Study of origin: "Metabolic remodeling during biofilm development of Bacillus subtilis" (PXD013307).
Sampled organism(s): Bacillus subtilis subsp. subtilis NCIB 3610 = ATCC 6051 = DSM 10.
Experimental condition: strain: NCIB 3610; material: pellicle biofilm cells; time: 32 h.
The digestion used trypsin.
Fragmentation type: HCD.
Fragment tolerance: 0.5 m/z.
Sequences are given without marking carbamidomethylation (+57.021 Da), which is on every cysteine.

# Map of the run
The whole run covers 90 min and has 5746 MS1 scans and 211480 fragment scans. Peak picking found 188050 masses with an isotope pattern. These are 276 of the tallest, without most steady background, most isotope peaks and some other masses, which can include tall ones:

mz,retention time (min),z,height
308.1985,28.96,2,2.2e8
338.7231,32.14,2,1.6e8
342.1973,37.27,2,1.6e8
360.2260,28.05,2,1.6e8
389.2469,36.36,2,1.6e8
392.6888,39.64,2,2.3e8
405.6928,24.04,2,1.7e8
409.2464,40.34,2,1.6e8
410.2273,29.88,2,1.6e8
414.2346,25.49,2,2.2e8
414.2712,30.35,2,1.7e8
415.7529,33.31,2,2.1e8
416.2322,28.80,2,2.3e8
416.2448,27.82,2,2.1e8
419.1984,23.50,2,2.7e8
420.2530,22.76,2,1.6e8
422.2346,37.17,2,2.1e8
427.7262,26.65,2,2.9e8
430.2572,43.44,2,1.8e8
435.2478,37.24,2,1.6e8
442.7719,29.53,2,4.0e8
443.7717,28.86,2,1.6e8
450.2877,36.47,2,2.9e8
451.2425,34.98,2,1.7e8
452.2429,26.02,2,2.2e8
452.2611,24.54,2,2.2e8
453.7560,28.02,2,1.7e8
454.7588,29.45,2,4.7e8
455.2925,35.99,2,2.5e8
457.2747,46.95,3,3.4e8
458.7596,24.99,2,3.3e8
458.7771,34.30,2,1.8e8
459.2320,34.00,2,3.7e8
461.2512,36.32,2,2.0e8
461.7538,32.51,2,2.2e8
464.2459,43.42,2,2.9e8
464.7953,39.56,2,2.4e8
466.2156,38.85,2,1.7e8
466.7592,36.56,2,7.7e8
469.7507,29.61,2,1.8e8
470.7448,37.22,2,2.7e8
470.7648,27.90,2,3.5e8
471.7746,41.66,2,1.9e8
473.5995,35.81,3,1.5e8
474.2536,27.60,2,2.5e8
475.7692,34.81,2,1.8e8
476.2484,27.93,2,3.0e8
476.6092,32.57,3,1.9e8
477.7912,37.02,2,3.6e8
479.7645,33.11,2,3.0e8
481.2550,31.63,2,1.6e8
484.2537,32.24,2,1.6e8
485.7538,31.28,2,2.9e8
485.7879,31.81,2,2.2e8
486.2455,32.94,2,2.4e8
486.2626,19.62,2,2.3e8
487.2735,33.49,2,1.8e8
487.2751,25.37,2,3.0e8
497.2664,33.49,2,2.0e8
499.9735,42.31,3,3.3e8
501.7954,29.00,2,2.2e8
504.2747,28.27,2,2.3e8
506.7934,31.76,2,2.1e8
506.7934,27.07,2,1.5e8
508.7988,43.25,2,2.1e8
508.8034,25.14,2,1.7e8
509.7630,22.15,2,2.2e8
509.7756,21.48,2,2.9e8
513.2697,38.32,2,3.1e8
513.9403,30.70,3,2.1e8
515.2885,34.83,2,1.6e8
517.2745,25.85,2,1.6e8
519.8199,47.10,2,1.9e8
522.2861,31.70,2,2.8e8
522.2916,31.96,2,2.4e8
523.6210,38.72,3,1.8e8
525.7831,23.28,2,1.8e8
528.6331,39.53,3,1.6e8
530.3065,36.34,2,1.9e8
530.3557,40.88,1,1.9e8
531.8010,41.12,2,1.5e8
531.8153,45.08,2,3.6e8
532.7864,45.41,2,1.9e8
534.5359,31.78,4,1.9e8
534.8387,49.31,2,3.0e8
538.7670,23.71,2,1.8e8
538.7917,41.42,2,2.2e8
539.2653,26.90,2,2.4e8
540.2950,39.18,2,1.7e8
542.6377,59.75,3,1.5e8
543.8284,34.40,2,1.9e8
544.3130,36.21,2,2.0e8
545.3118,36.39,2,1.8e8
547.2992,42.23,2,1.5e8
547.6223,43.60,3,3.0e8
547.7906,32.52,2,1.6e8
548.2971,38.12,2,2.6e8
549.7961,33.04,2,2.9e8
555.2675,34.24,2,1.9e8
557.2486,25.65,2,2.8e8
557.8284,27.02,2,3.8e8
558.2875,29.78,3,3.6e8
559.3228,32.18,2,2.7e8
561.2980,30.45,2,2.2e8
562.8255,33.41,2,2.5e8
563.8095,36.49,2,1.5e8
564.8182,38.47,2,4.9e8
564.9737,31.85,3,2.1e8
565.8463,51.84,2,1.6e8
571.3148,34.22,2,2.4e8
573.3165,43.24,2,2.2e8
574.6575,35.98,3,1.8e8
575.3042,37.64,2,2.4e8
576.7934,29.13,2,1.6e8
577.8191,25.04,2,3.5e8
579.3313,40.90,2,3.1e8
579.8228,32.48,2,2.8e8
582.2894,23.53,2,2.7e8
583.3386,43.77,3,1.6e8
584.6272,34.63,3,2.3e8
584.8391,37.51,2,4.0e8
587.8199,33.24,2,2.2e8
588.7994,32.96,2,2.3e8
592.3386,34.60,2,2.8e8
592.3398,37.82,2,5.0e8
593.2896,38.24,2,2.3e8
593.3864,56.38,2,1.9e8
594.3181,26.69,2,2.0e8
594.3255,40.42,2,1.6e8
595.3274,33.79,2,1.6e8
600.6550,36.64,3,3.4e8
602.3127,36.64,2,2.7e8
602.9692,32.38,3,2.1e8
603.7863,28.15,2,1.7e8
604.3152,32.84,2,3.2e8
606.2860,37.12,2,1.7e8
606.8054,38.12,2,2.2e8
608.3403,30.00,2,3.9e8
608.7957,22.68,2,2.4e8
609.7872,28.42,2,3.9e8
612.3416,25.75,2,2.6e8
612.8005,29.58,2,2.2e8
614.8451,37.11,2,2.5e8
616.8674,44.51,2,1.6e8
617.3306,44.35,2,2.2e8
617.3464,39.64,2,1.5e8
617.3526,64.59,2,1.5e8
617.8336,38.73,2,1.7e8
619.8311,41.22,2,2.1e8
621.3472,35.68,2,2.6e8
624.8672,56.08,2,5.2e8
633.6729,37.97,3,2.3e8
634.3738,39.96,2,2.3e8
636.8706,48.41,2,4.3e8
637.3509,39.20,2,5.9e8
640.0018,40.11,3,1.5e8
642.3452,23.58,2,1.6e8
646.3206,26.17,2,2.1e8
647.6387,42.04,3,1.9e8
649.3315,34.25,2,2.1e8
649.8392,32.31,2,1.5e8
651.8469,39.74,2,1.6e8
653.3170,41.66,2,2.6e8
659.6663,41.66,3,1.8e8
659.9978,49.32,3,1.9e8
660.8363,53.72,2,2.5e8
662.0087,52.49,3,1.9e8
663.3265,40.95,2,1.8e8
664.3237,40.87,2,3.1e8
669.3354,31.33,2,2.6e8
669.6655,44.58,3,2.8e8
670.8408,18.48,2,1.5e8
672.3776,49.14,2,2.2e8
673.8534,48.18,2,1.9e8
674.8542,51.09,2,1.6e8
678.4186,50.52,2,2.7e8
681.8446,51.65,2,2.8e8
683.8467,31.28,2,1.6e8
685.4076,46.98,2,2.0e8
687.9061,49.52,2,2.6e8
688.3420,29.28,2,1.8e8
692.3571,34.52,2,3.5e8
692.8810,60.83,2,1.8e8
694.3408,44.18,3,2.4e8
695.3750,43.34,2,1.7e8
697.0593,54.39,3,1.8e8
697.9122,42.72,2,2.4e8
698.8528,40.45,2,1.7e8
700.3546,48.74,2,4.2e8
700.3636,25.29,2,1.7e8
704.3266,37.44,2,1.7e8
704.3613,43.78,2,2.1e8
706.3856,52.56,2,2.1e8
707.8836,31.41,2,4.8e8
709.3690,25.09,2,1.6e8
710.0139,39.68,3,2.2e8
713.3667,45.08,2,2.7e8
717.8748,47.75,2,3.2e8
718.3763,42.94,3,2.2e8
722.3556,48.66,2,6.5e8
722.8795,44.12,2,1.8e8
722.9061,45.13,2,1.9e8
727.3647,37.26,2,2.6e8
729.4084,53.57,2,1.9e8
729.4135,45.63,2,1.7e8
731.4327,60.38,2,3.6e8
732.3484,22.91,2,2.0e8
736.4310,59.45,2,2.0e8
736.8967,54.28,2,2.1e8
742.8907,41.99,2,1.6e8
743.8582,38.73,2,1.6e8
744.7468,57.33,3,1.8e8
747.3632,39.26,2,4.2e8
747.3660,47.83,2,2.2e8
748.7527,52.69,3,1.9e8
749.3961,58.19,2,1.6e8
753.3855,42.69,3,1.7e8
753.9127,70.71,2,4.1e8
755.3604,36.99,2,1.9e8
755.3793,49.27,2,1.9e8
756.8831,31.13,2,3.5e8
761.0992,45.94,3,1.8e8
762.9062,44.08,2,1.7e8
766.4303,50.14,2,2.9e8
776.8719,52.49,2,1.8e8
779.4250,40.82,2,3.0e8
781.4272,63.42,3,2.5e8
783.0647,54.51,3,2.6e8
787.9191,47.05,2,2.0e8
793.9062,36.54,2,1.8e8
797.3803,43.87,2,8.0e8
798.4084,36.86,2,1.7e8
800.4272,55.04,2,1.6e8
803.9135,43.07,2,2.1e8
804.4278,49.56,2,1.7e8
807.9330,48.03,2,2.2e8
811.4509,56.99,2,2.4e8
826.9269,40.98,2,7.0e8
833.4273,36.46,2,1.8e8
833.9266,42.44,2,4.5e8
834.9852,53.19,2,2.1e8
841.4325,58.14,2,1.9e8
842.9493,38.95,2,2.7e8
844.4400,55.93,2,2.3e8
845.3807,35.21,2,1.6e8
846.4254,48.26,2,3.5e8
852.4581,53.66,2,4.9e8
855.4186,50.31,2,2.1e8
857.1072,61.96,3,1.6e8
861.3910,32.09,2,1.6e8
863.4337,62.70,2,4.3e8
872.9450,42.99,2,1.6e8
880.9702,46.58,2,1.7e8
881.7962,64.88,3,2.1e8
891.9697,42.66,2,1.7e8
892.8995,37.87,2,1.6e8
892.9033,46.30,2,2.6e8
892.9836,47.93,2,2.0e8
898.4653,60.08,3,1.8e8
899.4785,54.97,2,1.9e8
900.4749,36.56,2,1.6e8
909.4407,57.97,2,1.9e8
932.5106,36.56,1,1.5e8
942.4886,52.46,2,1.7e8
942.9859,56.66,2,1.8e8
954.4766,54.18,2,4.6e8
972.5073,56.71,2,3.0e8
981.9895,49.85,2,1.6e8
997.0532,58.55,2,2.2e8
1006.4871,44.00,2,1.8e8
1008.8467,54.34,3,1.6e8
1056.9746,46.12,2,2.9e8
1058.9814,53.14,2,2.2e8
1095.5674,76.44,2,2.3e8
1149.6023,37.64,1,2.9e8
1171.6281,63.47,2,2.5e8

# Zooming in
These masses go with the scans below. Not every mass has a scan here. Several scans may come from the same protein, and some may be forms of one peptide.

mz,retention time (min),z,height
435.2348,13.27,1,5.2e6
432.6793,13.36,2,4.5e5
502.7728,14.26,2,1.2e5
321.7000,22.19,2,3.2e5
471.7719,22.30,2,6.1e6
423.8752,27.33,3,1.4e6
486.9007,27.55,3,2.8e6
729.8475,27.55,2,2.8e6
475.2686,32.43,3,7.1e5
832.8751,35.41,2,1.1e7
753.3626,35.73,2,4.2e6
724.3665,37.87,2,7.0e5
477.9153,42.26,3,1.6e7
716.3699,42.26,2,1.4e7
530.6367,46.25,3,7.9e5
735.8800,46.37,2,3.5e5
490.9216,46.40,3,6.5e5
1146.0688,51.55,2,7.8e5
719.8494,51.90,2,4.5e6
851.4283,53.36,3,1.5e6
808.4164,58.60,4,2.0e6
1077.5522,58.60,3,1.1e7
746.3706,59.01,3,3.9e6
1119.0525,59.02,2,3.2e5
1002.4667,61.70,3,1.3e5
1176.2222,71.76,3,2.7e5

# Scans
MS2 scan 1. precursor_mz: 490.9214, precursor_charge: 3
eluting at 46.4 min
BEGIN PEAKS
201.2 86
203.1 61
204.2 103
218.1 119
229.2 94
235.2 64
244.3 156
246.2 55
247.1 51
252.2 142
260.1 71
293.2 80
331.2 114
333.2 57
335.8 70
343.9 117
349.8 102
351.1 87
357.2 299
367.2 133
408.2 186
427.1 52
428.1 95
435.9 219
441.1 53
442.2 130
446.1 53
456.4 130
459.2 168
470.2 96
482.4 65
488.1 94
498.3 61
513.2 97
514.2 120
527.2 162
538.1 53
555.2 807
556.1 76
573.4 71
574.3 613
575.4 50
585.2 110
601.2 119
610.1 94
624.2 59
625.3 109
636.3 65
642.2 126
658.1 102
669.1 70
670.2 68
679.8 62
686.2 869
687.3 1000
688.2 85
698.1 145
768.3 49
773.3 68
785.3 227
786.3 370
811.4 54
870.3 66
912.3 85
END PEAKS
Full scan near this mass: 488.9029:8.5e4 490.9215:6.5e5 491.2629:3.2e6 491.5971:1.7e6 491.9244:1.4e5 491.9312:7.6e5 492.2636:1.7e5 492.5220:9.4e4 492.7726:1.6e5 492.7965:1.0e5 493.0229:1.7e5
Best candidate: MKIDIPMQFYGK (confidence 99%)
Peak assignments: 204.2 [y2] | 367.2 [y3] | 514.2 [y4] | 642.2 [y5] | 773.3 [y6] | 870.3 [y7] | 435.9 [y7^2] | 260.1 [b2] | 488.1 [b4] | 601.2 [b5] | 698.1 [b6] | 349.8 [b6^2] | 624.2 [y5-18] | 811.4 [b7-18] | 470.2 [b8-18^2 or b4-18] | 625.3 [b10-18^2 or y5-17]

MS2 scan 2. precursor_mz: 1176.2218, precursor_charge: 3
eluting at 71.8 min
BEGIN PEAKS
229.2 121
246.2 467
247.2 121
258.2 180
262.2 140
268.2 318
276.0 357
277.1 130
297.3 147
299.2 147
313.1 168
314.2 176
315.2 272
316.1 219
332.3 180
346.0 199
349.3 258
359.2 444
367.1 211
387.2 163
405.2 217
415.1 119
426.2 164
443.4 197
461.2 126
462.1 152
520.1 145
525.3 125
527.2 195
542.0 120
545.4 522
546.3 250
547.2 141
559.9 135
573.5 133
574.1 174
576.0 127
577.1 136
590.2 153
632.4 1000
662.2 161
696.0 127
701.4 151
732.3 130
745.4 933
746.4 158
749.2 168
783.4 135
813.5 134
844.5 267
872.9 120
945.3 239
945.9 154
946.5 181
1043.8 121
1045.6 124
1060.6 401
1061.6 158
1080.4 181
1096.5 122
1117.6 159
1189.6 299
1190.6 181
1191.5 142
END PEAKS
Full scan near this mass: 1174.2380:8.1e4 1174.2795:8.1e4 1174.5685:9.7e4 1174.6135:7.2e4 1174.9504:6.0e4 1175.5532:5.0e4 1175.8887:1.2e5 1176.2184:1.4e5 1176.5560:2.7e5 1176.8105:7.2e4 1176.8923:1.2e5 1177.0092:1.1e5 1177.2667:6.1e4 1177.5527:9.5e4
Best candidate: LAQDSFSTDDYLFQEGQYLDEDTVLSWLAR selected as M+1 (confidence 90%)
Peak assignments: 246.2 [y2] | 359.2 [y3] | 545.4 [y4] | 632.4 [y5] | 745.4 [y6] | 844.5 [y7] | 1060.6 [y9] | 1189.6 [y10] | 313.1 [b3] | 662.2 [b6] | 749.2 [b7] | 1080.4 [b10] | 527.2 [y4-18] | 732.3 [b7-17] | 546.3 [y4 13C] | 746.4 [y6 13C] | 1061.6 [y9 13C] | 1190.6 [y10 13C]

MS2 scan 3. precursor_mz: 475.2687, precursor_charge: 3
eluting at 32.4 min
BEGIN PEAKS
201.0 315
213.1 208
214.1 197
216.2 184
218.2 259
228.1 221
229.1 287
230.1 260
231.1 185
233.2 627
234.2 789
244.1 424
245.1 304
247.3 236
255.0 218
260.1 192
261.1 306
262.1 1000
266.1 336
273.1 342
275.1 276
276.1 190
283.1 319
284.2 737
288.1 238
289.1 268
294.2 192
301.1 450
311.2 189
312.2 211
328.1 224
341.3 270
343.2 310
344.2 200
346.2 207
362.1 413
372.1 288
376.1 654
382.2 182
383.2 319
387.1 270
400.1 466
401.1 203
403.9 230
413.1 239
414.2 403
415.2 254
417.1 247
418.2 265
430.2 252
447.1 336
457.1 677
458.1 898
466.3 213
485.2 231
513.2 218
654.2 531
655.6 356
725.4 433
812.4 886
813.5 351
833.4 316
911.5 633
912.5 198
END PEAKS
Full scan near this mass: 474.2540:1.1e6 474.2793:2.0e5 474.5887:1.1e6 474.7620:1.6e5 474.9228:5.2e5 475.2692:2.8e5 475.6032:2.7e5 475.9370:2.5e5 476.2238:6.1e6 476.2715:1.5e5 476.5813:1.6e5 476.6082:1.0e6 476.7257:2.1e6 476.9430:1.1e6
Best candidate: IGDGAVVSAGTLVHK (confidence 99%)
Peak assignments: 284.2 [y2] | 383.2 [y3] | 725.4 [y7] | 812.4 [y8] | 911.5 [y9] | 343.2 [b4] | 513.2 [b6] | 266.1 [y2-18] | 341.3 [b8-18^2] | 485.2 [a6] | 414.2 [b5 or b10^2] | 813.5 [y8 13C] | 912.5 [y9 13C]

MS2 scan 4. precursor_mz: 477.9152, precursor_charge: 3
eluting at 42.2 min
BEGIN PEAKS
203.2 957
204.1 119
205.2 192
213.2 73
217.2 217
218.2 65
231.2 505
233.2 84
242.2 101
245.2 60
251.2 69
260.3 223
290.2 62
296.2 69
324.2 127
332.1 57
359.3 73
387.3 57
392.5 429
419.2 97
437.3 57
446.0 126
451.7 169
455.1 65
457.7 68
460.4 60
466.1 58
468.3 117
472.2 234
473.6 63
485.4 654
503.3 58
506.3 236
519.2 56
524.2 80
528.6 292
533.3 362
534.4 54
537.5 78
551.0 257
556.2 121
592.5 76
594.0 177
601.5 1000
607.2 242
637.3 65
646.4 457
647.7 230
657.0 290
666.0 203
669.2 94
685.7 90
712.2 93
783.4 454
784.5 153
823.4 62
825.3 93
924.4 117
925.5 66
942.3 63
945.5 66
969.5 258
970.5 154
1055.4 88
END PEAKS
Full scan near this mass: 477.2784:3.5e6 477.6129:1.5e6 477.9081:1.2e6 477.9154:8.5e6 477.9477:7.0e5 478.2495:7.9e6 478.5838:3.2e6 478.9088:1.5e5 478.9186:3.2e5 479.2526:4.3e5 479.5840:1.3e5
Best candidate: TETMWHLSSVIK (confidence 99%)
Peak assignments: 260.3 [y2] | 359.3 [y3] | 533.3 [y5] | 646.4 [y6] | 783.4 [y7] | 392.5 [y7^2] | 969.5 [y8] | 485.4 [y8^2] | 551.0 [y9^2] | 601.5 [y10^2] | 666.0 [y11^2] | 231.2 [b2] | 332.1 [b3] | 242.2 [y2-18] | 657.0 [y11-18^2] | 1055.4 [b9-18] | 472.2 [precursor-18^3] | 534.4 [y5 13C] | 784.5 [y7 13C] | 970.5 [y8 13C]

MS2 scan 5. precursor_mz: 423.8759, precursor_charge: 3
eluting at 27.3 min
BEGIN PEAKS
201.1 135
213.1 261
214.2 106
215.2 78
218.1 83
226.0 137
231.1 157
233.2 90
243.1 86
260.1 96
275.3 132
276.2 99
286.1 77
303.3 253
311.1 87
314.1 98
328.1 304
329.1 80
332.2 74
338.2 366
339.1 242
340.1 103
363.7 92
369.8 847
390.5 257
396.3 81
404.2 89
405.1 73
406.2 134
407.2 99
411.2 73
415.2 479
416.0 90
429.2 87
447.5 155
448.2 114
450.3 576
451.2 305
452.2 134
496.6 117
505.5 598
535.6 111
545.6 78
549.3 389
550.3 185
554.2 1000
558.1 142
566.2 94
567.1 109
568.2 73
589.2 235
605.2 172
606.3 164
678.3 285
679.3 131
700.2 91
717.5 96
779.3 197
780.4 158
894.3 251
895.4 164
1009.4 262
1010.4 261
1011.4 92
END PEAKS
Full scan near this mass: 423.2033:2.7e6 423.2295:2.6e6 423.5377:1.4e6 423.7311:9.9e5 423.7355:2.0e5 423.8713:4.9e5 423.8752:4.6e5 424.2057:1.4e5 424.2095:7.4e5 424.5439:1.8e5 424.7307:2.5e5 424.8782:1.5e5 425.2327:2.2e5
Best candidate: YPDDTEVFKR (confidence 99%)
Peak assignments: 303.3 [y2] | 450.3 [y3] | 549.3 [y4] | 275.3 [y4^2] | 678.3 [y5] | 779.3 [y6] | 894.3 [y7] | 448.2 [y7^2] | 1009.4 [y8] | 505.5 [y8^2] | 554.2 [y9^2] | 369.8 [y9^3] | 286.1 [y2-17] | 243.1 [b2-18] | 550.3 [y4 13C] | 679.3 [y5 13C] | 895.4 [y7 13C]

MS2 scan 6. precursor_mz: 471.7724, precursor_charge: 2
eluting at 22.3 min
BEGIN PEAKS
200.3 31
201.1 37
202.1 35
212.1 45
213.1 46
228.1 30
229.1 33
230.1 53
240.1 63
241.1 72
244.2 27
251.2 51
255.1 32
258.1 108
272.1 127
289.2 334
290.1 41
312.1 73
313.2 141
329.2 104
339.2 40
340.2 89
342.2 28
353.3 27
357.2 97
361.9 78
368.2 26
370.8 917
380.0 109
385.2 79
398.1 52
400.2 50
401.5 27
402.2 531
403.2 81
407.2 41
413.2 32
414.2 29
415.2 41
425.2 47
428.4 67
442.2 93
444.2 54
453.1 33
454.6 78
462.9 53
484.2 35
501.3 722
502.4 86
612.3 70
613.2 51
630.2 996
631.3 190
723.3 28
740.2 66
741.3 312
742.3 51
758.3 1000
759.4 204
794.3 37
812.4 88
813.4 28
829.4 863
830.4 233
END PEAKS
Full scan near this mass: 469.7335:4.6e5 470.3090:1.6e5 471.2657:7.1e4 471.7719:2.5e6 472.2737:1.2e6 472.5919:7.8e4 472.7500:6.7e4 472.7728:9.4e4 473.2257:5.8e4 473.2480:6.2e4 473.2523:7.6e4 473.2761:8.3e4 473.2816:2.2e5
Best candidate: IAQEVINR (confidence 99%)
Peak assignments: 289.2 [y2] | 402.2 [y3] | 501.3 [y4] | 630.2 [y5] | 758.3 [y6] | 380.0 [y6^2] | 829.4 [y7] | 313.2 [b3] | 442.2 [b4] | 272.1 [y2-17] | 612.3 [y5-18] | 741.3 [y6-17] | 370.8 [y6-18^2] | 812.4 [y7-17] | 425.2 [b4-17] | 403.2 [y3 13C] | 502.4 [y4 13C] | 631.3 [y5 13C] | 742.3 [y6-17 13C] | 759.4 [y6 13C] | 813.4 [y7-17 13C] | 830.4 [y7 13C]

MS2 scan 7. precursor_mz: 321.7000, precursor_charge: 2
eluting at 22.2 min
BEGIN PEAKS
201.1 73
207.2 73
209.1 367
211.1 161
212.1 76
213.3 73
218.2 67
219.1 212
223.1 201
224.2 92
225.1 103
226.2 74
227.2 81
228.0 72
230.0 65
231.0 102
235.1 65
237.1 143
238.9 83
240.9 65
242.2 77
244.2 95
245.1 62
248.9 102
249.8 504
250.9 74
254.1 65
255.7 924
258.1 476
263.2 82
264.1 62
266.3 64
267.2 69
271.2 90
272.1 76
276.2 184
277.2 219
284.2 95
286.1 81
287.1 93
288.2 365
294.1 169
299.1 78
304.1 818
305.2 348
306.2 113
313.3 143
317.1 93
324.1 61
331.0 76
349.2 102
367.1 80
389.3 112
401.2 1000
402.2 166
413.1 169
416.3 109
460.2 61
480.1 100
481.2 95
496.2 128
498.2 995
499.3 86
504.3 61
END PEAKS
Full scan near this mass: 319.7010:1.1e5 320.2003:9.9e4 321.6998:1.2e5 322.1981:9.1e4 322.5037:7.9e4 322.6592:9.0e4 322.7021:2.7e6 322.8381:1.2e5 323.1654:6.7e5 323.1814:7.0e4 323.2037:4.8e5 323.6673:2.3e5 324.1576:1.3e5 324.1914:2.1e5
Best candidate: unknown

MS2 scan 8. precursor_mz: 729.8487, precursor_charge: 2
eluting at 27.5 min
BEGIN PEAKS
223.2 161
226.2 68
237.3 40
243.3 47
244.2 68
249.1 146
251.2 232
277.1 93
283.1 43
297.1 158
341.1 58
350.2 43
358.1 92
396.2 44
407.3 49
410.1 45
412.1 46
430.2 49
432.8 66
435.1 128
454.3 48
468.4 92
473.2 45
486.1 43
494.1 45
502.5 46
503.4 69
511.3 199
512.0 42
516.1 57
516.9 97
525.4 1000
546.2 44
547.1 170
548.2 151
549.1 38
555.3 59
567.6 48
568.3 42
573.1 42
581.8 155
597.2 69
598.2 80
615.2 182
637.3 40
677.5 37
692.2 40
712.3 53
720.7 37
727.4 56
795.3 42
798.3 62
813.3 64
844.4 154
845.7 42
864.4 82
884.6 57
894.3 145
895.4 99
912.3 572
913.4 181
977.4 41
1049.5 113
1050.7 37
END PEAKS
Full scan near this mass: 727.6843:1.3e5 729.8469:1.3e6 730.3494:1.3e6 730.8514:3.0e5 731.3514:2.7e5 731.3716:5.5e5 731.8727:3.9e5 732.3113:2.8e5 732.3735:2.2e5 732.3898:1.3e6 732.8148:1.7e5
Best candidate: NAGDKEPTVHIYD (confidence 99%)
Peak assignments: 297.1 [y2] | 410.1 [y3] | 547.1 [y4] | 844.4 [y7] | 637.3 [y11^2] | 358.1 [b4] | 486.1 [b5] | 615.2 [b6] | 712.3 [b7] | 813.3 [b8] | 912.3 [b9] | 1049.5 [b10] | 525.4 [b10^2] | 581.8 [b11^2] | 226.2 [b3-17] | 341.1 [b4-17] | 597.2 [b6-18] | 598.2 [b6-17] | 795.3 [b8-18] | 894.3 [b9-18] | 913.4 [b9 13C] | 1050.7 [b10 13C]

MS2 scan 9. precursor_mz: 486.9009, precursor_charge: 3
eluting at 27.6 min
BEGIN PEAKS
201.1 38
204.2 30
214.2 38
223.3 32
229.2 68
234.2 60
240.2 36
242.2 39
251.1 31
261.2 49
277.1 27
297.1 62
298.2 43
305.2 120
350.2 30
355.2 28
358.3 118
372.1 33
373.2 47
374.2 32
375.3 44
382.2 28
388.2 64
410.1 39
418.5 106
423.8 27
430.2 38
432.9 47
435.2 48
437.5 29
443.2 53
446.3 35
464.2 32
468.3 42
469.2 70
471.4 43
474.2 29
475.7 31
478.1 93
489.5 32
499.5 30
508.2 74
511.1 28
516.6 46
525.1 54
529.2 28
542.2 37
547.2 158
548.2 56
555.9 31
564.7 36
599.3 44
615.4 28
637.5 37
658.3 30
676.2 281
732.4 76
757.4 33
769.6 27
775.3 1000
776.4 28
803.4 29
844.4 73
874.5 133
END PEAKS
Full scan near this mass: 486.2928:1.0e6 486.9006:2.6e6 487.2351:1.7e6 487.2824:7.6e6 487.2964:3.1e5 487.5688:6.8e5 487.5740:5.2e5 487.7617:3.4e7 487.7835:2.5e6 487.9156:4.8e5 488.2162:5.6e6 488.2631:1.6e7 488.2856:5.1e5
Same neutral mass as scan 8, at another charge and at about the same time. Shared peaks include that scan's b4, b6, y2, y3, y4 and y7.
Best candidate: NAGDKEPTVHIYD (confidence 99%)
Peak assignments: 297.1 [y2] | 410.1 [y3] | 547.2 [y4] | 844.4 [y7] | 358.3 [b4] | 615.4 [b6] | 478.1 [y8-18^2] | 548.2 [y4 13C]

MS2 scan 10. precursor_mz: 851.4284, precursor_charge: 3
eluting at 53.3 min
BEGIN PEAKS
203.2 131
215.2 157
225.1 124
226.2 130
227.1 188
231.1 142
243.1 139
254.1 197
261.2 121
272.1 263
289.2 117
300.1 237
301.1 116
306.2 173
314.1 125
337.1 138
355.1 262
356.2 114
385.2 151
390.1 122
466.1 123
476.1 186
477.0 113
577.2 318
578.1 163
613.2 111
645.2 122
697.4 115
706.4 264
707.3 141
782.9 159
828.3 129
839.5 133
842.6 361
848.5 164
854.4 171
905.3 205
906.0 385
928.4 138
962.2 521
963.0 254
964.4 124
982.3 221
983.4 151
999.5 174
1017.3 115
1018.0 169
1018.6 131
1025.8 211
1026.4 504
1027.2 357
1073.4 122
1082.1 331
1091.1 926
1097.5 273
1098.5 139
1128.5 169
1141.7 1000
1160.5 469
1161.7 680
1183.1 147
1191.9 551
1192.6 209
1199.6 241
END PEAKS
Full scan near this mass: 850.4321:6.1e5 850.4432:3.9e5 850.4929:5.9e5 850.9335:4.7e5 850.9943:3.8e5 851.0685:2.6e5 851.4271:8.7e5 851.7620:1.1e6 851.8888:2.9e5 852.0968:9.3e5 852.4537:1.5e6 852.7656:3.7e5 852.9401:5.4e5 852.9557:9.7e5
Best candidate: GLTTEQLNTRLDIDEFETGLMR (confidence 99%)
Peak assignments: 306.2 [y2] | 476.1 [y4] | 577.2 [y5] | 706.4 [y6] | 982.3 [y8] | 1097.5 [y9] | 848.5 [y14^2] | 905.3 [y15^2] | 962.2 [y16^2] | 1026.4 [y17^2] | 1191.9 [y20^2] | 272.1 [b3] | 964.4 [y8-18] | 254.1 [b3-18] | 355.1 [b4-18] | 613.2 [b6-17] | 289.2 [y5^2 or y2-17] | 839.5 [b8-18 or y14-18^2] | 578.1 [y5 13C] | 707.3 [y6 13C] | 983.4 [y8 13C] | 1098.5 [y9 13C]

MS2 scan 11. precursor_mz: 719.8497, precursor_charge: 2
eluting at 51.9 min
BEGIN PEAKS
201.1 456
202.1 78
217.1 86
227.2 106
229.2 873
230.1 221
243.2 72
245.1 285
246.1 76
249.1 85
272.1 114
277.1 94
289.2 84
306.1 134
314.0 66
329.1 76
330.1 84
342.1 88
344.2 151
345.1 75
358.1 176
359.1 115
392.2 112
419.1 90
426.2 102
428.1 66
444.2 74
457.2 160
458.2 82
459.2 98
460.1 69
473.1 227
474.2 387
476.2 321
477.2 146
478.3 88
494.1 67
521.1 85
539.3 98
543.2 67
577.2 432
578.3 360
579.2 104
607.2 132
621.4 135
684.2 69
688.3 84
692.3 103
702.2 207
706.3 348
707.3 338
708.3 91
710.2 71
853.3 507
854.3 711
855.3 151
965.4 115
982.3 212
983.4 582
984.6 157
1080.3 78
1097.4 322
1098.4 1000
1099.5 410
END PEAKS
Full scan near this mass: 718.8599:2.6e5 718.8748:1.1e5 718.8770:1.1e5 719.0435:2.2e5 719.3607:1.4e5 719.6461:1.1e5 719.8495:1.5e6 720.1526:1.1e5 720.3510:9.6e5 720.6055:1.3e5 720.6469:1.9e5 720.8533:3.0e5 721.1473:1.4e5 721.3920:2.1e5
Against scan 10, the neutral mass is about 1113.58 Da lighter. Shared peaks include scan 10's y2, y4, y5, y6, y8 and y9.
Best candidate: LDIDEFETGLMR (confidence 99%)
Peak assignments: 306.1 [y2] | 419.1 [y3] | 476.2 [y4] | 577.2 [y5] | 706.3 [y6] | 853.3 [y7] | 982.3 [y8] | 1097.4 [y9] | 229.2 [b2] | 342.1 [b3] | 457.2 [b4] | 459.2 [y4-17] | 688.3 [y6-18] | 1080.3 [y9-17] | 201.1 [a2] | 314.0 [a3]

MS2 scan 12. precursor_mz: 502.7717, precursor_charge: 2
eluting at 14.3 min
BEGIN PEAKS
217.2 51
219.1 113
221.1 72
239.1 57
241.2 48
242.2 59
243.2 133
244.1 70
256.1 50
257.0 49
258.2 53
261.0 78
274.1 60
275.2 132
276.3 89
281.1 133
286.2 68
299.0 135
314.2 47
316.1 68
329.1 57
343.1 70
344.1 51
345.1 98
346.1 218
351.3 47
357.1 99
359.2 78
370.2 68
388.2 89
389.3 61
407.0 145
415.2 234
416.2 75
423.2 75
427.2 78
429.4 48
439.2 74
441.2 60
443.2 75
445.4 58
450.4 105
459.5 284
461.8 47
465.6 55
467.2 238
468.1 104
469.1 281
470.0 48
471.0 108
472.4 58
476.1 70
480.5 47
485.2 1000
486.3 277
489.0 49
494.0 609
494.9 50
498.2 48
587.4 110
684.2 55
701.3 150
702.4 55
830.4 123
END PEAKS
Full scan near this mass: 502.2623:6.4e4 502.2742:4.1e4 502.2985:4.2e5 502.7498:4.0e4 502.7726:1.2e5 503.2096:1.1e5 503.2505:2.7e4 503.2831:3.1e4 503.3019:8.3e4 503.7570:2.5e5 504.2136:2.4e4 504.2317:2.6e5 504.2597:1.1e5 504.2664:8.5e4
Best candidate: SSENAQLKK (confidence 99%)
Peak assignments: 275.2 [y2] | 388.2 [y3] | 587.4 [y5] | 701.3 [y6] | 830.4 [y7] | 258.2 [y2-17] | 370.2 [y3-18] | 498.2 [y4-18] | 494.0 [precursor-18^2] | 702.4 [y6 13C]

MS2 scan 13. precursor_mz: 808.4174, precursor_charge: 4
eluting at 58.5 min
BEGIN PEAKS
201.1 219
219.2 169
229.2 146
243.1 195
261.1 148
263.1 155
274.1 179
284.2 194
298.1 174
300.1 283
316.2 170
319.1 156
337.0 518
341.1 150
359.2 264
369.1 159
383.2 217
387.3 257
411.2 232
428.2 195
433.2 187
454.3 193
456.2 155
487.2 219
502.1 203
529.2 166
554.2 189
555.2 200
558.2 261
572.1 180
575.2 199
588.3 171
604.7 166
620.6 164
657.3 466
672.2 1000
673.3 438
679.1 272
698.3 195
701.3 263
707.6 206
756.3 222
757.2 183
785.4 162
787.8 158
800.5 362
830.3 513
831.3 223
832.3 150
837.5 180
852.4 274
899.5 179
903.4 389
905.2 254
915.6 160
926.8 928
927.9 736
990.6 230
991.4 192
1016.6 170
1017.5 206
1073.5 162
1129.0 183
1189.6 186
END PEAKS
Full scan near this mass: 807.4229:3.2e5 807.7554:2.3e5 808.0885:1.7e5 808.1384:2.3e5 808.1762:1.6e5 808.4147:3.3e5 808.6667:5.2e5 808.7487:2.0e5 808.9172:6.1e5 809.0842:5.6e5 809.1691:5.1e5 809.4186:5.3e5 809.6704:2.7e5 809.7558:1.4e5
Best candidate: GELSDPSVTALELAAALHPTPAVCGTPTDLAR (confidence 90%)
Peak assignments: 359.2 [y3] | 575.2 [y5] | 672.2 [y6] | 337.0 [y6^2] | 830.3 [y8] | 990.6 [y9] | 1016.6 [y20^2] | 300.1 [b3] | 502.1 [b5] | 785.4 [b8] | 558.2 [y5-17] | 369.1 [b4-18] | 387.3 [b4 or y7^2] | 673.3 [y6 13C] | 831.3 [y8 13C]

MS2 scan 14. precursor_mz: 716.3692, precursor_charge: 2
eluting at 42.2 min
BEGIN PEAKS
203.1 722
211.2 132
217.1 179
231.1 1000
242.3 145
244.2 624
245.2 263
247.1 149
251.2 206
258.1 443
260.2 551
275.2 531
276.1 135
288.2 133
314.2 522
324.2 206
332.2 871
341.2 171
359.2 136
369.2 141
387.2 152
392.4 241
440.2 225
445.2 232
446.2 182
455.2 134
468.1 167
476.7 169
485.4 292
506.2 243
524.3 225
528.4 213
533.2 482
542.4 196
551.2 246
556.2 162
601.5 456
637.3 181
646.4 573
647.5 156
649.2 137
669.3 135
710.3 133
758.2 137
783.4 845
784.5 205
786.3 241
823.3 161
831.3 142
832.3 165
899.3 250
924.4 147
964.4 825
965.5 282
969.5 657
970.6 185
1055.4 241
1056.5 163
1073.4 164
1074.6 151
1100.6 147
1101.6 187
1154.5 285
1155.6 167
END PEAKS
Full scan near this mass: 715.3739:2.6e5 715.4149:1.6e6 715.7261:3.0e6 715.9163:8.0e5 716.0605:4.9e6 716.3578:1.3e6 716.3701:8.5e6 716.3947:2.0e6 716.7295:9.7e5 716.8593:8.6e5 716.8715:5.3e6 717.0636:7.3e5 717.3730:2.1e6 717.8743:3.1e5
Same neutral mass as scan 4, at another charge and at about the same time. Shared peaks include scan 4's y3, y5, y6, y7, y7^2, y8, y8^2 and y10^2.
Best candidate: TETMWHLSSVIK (confidence 99%)
Peak assignments: 260.2 [y2] | 359.2 [y3] | 446.2 [y4] | 533.2 [y5] | 646.4 [y6] | 783.4 [y7] | 392.4 [y7^2] | 969.5 [y8] | 485.4 [y8^2] | 1100.6 [y9] | 601.5 [y10^2] | 231.1 [b2] | 332.2 [b3] | 649.2 [b5] | 786.3 [b6] | 899.3 [b7] | 1073.4 [b9] | 341.2 [y3-18] | 314.2 [b3-18] | 445.2 [b4-18] | 1055.4 [b9-18] | 1154.5 [b10-18] | 203.1 [a2] | 647.5 [y6 13C] | 784.5 [y7 13C] | 970.6 [y8 13C] | 1056.5 [b9-18 13C] | 1155.6 [b10-18 13C]

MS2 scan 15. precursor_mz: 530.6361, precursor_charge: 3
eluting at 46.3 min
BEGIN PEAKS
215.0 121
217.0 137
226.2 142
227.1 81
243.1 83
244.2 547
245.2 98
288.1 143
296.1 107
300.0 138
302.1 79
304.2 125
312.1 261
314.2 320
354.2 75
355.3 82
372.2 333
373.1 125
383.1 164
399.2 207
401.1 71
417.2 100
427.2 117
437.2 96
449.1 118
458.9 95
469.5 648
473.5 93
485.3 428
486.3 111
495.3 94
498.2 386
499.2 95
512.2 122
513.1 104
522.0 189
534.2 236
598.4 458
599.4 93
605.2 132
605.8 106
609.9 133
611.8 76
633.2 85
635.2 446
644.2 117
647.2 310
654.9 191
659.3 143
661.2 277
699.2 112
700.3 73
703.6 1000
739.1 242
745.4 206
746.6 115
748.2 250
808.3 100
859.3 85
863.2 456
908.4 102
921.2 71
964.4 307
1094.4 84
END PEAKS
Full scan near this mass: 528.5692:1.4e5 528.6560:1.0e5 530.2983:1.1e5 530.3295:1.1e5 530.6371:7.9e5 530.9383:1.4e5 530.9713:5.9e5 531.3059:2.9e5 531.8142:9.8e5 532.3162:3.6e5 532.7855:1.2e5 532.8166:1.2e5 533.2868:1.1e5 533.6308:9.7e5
Best candidate: IAPVDADYFLIKPK (confidence 99%)
Peak assignments: 244.2 [y2] | 372.2 [y3] | 485.3 [y4] | 598.4 [y5] | 745.4 [y6] | 908.4 [y7] | 512.2 [y8^2] | 605.2 [y10^2] | 654.9 [y11^2] | 703.6 [y12^2] | 469.5 [y12^3] | 739.1 [y13^2] | 609.9 [b11^2] | 354.2 [y3-18] | 486.3 [y4 13C] | 599.4 [y5 13C] | 746.6 [y6 13C]

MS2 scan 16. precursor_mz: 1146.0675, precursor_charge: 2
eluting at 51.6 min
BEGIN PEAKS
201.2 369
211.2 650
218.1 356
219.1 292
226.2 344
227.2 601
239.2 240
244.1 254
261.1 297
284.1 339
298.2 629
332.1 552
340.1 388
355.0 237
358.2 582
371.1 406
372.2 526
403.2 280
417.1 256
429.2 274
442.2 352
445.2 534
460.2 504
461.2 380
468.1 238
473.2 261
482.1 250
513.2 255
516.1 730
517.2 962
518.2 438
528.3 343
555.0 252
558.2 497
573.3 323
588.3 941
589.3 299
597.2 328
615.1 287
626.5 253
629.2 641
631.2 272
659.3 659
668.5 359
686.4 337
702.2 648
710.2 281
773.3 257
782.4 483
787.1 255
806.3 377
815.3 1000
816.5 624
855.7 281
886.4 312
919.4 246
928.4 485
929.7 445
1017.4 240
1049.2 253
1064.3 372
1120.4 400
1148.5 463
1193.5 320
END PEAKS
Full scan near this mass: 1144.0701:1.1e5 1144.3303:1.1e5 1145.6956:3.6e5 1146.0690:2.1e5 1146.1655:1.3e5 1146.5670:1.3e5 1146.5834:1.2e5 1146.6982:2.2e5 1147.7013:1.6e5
Best candidate: AVLSPLFPTATEGGENMDSNLK (confidence 90%)
Peak assignments: 1064.3 [y10] | 1193.5 [y11] | 597.2 [y11^2] | 782.4 [y15^2] | 284.1 [b3] | 371.1 [b4] | 468.1 [b5] | 773.3 [y15-18^2] | 710.2 [b7-18]

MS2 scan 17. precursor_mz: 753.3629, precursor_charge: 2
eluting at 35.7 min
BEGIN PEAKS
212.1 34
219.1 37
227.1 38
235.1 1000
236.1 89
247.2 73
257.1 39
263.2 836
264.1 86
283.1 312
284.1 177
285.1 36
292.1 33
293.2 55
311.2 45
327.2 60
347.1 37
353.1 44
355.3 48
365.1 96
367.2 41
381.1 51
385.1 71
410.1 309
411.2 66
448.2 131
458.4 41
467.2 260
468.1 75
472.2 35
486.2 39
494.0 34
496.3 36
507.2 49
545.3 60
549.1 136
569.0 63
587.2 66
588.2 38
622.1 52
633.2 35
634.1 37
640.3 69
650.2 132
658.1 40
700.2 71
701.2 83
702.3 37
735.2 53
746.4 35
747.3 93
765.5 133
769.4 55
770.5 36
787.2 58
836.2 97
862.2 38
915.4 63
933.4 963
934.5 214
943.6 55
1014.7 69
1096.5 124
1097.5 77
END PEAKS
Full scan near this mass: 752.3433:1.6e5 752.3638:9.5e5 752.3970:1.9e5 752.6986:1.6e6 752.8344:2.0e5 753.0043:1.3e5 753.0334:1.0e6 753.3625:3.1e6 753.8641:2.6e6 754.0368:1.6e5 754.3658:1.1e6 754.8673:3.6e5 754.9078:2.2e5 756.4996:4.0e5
Best candidate: YVFYPADTTTAEK (confidence 99%)
Peak assignments: 347.1 [y3] | 448.2 [y4] | 650.2 [y6] | 765.5 [y7] | 836.2 [y8] | 933.4 [y9] | 467.2 [y9^2] | 1096.5 [y10] | 263.2 [b2] | 410.1 [b3] | 633.2 [y6-17] | 747.3 [y7-18] | 915.4 [y9-18] | 235.1 [a2] | 545.3 [a4] | 549.1 [y5 or y10^2] | 411.2 [b3 13C] | 934.5 [y9 13C] | 1097.5 [y10 13C]

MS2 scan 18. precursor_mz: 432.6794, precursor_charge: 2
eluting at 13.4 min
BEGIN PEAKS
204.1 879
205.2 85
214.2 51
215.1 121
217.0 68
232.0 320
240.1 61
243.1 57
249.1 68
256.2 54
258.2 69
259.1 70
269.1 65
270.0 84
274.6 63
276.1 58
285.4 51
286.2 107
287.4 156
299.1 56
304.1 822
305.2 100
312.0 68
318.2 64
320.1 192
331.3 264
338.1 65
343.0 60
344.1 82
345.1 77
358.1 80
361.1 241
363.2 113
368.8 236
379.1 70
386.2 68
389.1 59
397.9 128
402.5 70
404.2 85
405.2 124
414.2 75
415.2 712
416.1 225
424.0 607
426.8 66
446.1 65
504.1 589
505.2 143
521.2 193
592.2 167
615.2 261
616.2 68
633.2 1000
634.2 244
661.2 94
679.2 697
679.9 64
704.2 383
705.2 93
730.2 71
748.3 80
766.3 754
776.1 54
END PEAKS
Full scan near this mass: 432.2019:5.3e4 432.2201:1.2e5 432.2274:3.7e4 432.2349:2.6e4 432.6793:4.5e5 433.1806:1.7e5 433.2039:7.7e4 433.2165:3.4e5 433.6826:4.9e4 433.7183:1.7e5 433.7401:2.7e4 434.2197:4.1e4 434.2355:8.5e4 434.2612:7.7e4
Best candidate: CAEAEER (confidence 98%)
Peak assignments: 304.1 [y2] | 504.1 [y4] | 633.2 [y5] | 704.2 [y6] | 232.0 [b2] | 361.1 [b3] | 286.2 [y2-18] | 415.2 [y3-18] | 615.2 [y5-18] | 343.0 [b3-18] | 204.1 [a2] | 404.2 [a4] | 424.0 [precursor-18^2] | 505.2 [y4 13C] | 634.2 [y5 13C] | 705.2 [y6 13C]

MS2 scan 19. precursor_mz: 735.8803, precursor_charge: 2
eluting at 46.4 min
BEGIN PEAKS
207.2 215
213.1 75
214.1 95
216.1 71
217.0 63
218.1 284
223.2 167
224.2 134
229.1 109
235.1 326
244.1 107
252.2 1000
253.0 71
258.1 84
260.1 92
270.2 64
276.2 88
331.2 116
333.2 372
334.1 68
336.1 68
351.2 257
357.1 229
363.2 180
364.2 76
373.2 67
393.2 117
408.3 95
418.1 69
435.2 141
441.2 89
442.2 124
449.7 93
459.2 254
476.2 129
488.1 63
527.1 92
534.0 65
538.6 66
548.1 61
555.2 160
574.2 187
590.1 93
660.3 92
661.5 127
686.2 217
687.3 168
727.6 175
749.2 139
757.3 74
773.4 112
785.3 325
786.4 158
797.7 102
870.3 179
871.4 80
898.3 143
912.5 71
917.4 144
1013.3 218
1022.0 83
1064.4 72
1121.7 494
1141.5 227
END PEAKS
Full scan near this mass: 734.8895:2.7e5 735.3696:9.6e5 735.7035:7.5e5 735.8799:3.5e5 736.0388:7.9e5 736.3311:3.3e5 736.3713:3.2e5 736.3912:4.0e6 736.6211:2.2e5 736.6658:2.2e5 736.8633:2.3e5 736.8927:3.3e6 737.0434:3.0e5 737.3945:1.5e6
Same neutral mass as scan 1, at another charge and at about the same time. Recurring here: that scan's b2, b4, y6 and y7.
Best candidate: MKIDIPMQFYGK (confidence 90%)
Peak assignments: 773.4 [y6] | 870.3 [y7] | 260.1 [b2] | 373.2 [b3] | 488.1 [b4] | 871.4 [y7 13C]

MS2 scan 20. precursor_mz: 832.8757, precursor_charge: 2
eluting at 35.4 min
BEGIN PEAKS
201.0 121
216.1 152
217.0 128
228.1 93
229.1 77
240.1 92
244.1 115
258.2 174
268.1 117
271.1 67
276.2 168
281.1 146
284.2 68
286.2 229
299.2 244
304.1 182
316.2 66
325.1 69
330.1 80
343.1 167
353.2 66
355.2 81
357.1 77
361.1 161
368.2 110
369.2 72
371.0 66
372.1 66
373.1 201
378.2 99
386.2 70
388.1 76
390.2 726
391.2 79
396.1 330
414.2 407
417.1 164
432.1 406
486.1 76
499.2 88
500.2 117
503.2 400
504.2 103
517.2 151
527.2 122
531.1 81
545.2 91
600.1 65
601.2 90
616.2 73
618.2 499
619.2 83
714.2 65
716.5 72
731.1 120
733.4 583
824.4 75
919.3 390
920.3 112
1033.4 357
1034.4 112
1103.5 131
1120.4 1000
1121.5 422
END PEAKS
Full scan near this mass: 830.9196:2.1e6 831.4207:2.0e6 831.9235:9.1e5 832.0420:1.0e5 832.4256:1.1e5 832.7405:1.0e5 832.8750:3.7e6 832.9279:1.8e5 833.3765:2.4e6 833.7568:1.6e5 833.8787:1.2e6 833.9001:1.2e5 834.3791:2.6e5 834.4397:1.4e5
Best candidate: AGSTDISNWDDINEK (confidence 99%)
Peak assignments: 276.2 [y2] | 390.2 [y3] | 503.2 [y4] | 618.2 [y5] | 733.4 [y6] | 919.3 [y7] | 1033.4 [y8] | 1120.4 [y9] | 216.1 [b3] | 432.1 [b5] | 545.2 [b6] | 258.2 [y2-18] | 372.1 [y3-18] | 373.1 [y3-17] | 486.1 [y4-17] | 601.2 [y5-17] | 299.2 [b4-18] | 414.2 [b5-18] | 527.2 [b6-18] | 517.2 [a6 or y8^2] | 391.2 [y3 13C] | 504.2 [y4 13C] | 619.2 [y5 13C] | 920.3 [y7 13C] | 1034.4 [y8 13C] | 1121.5 [y9 13C]

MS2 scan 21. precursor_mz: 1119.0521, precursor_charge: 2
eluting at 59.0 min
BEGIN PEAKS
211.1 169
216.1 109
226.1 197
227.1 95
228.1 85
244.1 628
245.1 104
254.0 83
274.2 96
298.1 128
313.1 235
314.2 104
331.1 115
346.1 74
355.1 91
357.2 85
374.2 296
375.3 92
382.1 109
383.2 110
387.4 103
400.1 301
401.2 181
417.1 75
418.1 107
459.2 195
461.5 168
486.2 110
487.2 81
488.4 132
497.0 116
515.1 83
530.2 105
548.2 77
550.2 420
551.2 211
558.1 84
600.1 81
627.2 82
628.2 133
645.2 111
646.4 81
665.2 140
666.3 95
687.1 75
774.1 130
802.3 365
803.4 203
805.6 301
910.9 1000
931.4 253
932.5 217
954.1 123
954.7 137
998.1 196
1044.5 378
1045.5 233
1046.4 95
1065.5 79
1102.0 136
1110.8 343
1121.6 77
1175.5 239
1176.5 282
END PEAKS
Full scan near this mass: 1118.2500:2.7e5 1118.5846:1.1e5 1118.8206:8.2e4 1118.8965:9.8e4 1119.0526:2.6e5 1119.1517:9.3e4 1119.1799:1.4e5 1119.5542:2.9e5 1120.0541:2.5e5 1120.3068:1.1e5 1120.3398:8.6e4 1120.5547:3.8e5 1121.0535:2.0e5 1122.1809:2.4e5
Best candidate: NESSPIYLASMLEHDYLVR (confidence 99%)
Peak assignments: 274.2 [y2] | 550.2 [y4] | 665.2 [y5] | 802.3 [y6] | 931.4 [y7] | 1044.5 [y8] | 805.6 [y13^2] | 910.9 [y15^2] | 954.1 [y16^2] | 244.1 [b2] | 331.1 [b3] | 418.1 [b4] | 515.1 [b5] | 628.2 [b6] | 313.1 [b3-18] | 400.1 [b4-18] | 497.0 [b5-18] | 1176.5 [b11-17] | 1175.5 [y9 or b11-18] | 1110.8 [precursor-17^2] | 803.4 [y6 13C] | 1045.5 [y8 13C]

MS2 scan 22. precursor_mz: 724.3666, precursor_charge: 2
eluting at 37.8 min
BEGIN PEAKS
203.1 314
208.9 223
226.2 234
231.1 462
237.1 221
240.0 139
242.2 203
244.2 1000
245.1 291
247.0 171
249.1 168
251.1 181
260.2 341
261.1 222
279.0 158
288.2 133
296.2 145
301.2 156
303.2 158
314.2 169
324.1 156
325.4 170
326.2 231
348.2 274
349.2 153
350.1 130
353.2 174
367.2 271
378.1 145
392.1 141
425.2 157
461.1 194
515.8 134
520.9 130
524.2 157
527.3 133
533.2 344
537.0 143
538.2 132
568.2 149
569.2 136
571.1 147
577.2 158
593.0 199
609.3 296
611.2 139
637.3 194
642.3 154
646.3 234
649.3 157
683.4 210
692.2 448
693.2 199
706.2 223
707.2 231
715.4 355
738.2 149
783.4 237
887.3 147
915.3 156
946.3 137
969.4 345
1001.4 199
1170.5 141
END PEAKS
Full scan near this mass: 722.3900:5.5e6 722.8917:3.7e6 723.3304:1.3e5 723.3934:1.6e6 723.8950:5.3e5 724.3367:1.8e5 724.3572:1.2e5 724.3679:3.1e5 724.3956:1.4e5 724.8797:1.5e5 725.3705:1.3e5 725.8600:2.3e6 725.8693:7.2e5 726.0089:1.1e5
Compared with scan 14, this peptide measures about 15.99 Da heavier. Recurring here: that scan's b2, y2, y5, y6, y7 and y8. Moved by the same mass, divided by the ion's charge: that scan's b7 to 915.3, y10^2 to 609.3.
Best candidate: TETM[Oxidation]WHLSSVIK (confidence 99%)
Peak assignments: 260.2 [y2] | 533.2 [y5] | 646.3 [y6] | 783.4 [y7] | 969.4 [y8] | 609.3 [y10^2] | 231.1 [b2] | 915.3 [b7] | 242.2 [y2-18] | 314.2 [b3-18] | 461.1 [b4-18] | 1170.5 [b10-18] | 203.1 [a2] | 637.3 [a5] | 715.4 [precursor-18^2]

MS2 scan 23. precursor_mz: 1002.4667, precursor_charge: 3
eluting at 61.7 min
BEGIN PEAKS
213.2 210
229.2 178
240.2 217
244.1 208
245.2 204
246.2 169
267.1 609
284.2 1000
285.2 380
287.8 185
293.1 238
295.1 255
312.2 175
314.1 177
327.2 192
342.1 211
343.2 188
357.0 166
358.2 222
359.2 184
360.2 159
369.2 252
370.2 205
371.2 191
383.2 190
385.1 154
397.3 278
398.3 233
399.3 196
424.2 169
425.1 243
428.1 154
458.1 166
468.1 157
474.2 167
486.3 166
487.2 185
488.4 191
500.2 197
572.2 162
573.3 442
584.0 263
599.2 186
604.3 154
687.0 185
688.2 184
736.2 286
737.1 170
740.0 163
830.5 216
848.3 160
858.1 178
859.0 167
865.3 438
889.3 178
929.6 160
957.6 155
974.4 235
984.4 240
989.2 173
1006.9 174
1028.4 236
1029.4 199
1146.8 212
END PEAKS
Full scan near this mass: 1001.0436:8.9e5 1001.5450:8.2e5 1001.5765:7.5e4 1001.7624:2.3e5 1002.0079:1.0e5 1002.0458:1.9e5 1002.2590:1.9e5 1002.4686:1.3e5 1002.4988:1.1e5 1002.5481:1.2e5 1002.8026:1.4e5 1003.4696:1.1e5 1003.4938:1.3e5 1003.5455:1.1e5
Best candidate: no reliable match

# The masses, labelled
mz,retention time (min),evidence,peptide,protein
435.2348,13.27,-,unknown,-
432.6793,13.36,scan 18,CAEAEER,dhbC
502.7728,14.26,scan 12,SSENAQLKK,cgeA
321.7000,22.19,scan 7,unknown,-
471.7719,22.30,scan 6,IAQEVINR,yerH
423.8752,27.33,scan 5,YPDDTEVFKR,yerH
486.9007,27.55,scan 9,NAGDKEPTVHIYD,yerH
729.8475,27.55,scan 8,NAGDKEPTVHIYD,yerH
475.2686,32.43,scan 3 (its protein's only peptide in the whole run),IGDGAVVSAGTLVHK,yvoF (rests on one peptide)
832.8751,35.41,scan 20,AGSTDISNWDDINEK,yerH
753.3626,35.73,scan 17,YVFYPADTTTAEK,yerH
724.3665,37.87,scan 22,TETM[Oxidation]WHLSSVIK,dhbC
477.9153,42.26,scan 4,TETMWHLSSVIK,dhbC
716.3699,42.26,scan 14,TETMWHLSSVIK,dhbC
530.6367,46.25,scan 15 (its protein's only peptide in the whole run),IAPVDADYFLIKPK,yaaI (rests on one peptide)
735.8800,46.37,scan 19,MKIDIPMQFYGK,yerH
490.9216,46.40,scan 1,MKIDIPMQFYGK,yerH
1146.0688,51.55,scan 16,AVLSPLFPTATEGGENMDSNLK,cgeA
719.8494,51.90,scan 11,LDIDEFETGLMR,yerH
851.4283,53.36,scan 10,GLTTEQLNTRLDIDEFETGLMR,yerH
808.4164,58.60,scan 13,GELSDPSVTALELAAALHPTPAVCGTPTDLAR,dhbC
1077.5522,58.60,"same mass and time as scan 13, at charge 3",GELSDPSVTALELAAALHPTPAVCGTPTDLAR,dhbC
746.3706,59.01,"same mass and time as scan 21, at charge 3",NESSPIYLASMLEHDYLVR,yerH
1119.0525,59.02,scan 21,NESSPIYLASMLEHDYLVR,yerH
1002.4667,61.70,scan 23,unknown,-
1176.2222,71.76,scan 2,LAQDSFSTDDYLFQEGQYLDEDTVLSWLAR selected as M+1,yerH

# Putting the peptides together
- Scans 1, 2, 5, 6, 8, 9, 10, 11, 17, 19, 20 and 21: 10 peptides of Uncharacterized lipoprotein YerH (yerH, O34629). These scans cover residues 67-118, 154-172, 220-227, 265-302, 331-342 and 384-396 of its 396 residues.
- Scans 4, 13, 14, 18 and 22: 3 peptides of Isochorismate synthase DhbC (dhbC, P45744). These scans cover residues 275-318 and 353-359 of its 398 residues.
- Scans 12 and 16: 2 peptides of Spore crust protein CgeA (cgeA, P42089). These scans cover residues 2-10 and 15-36 of its 133 residues.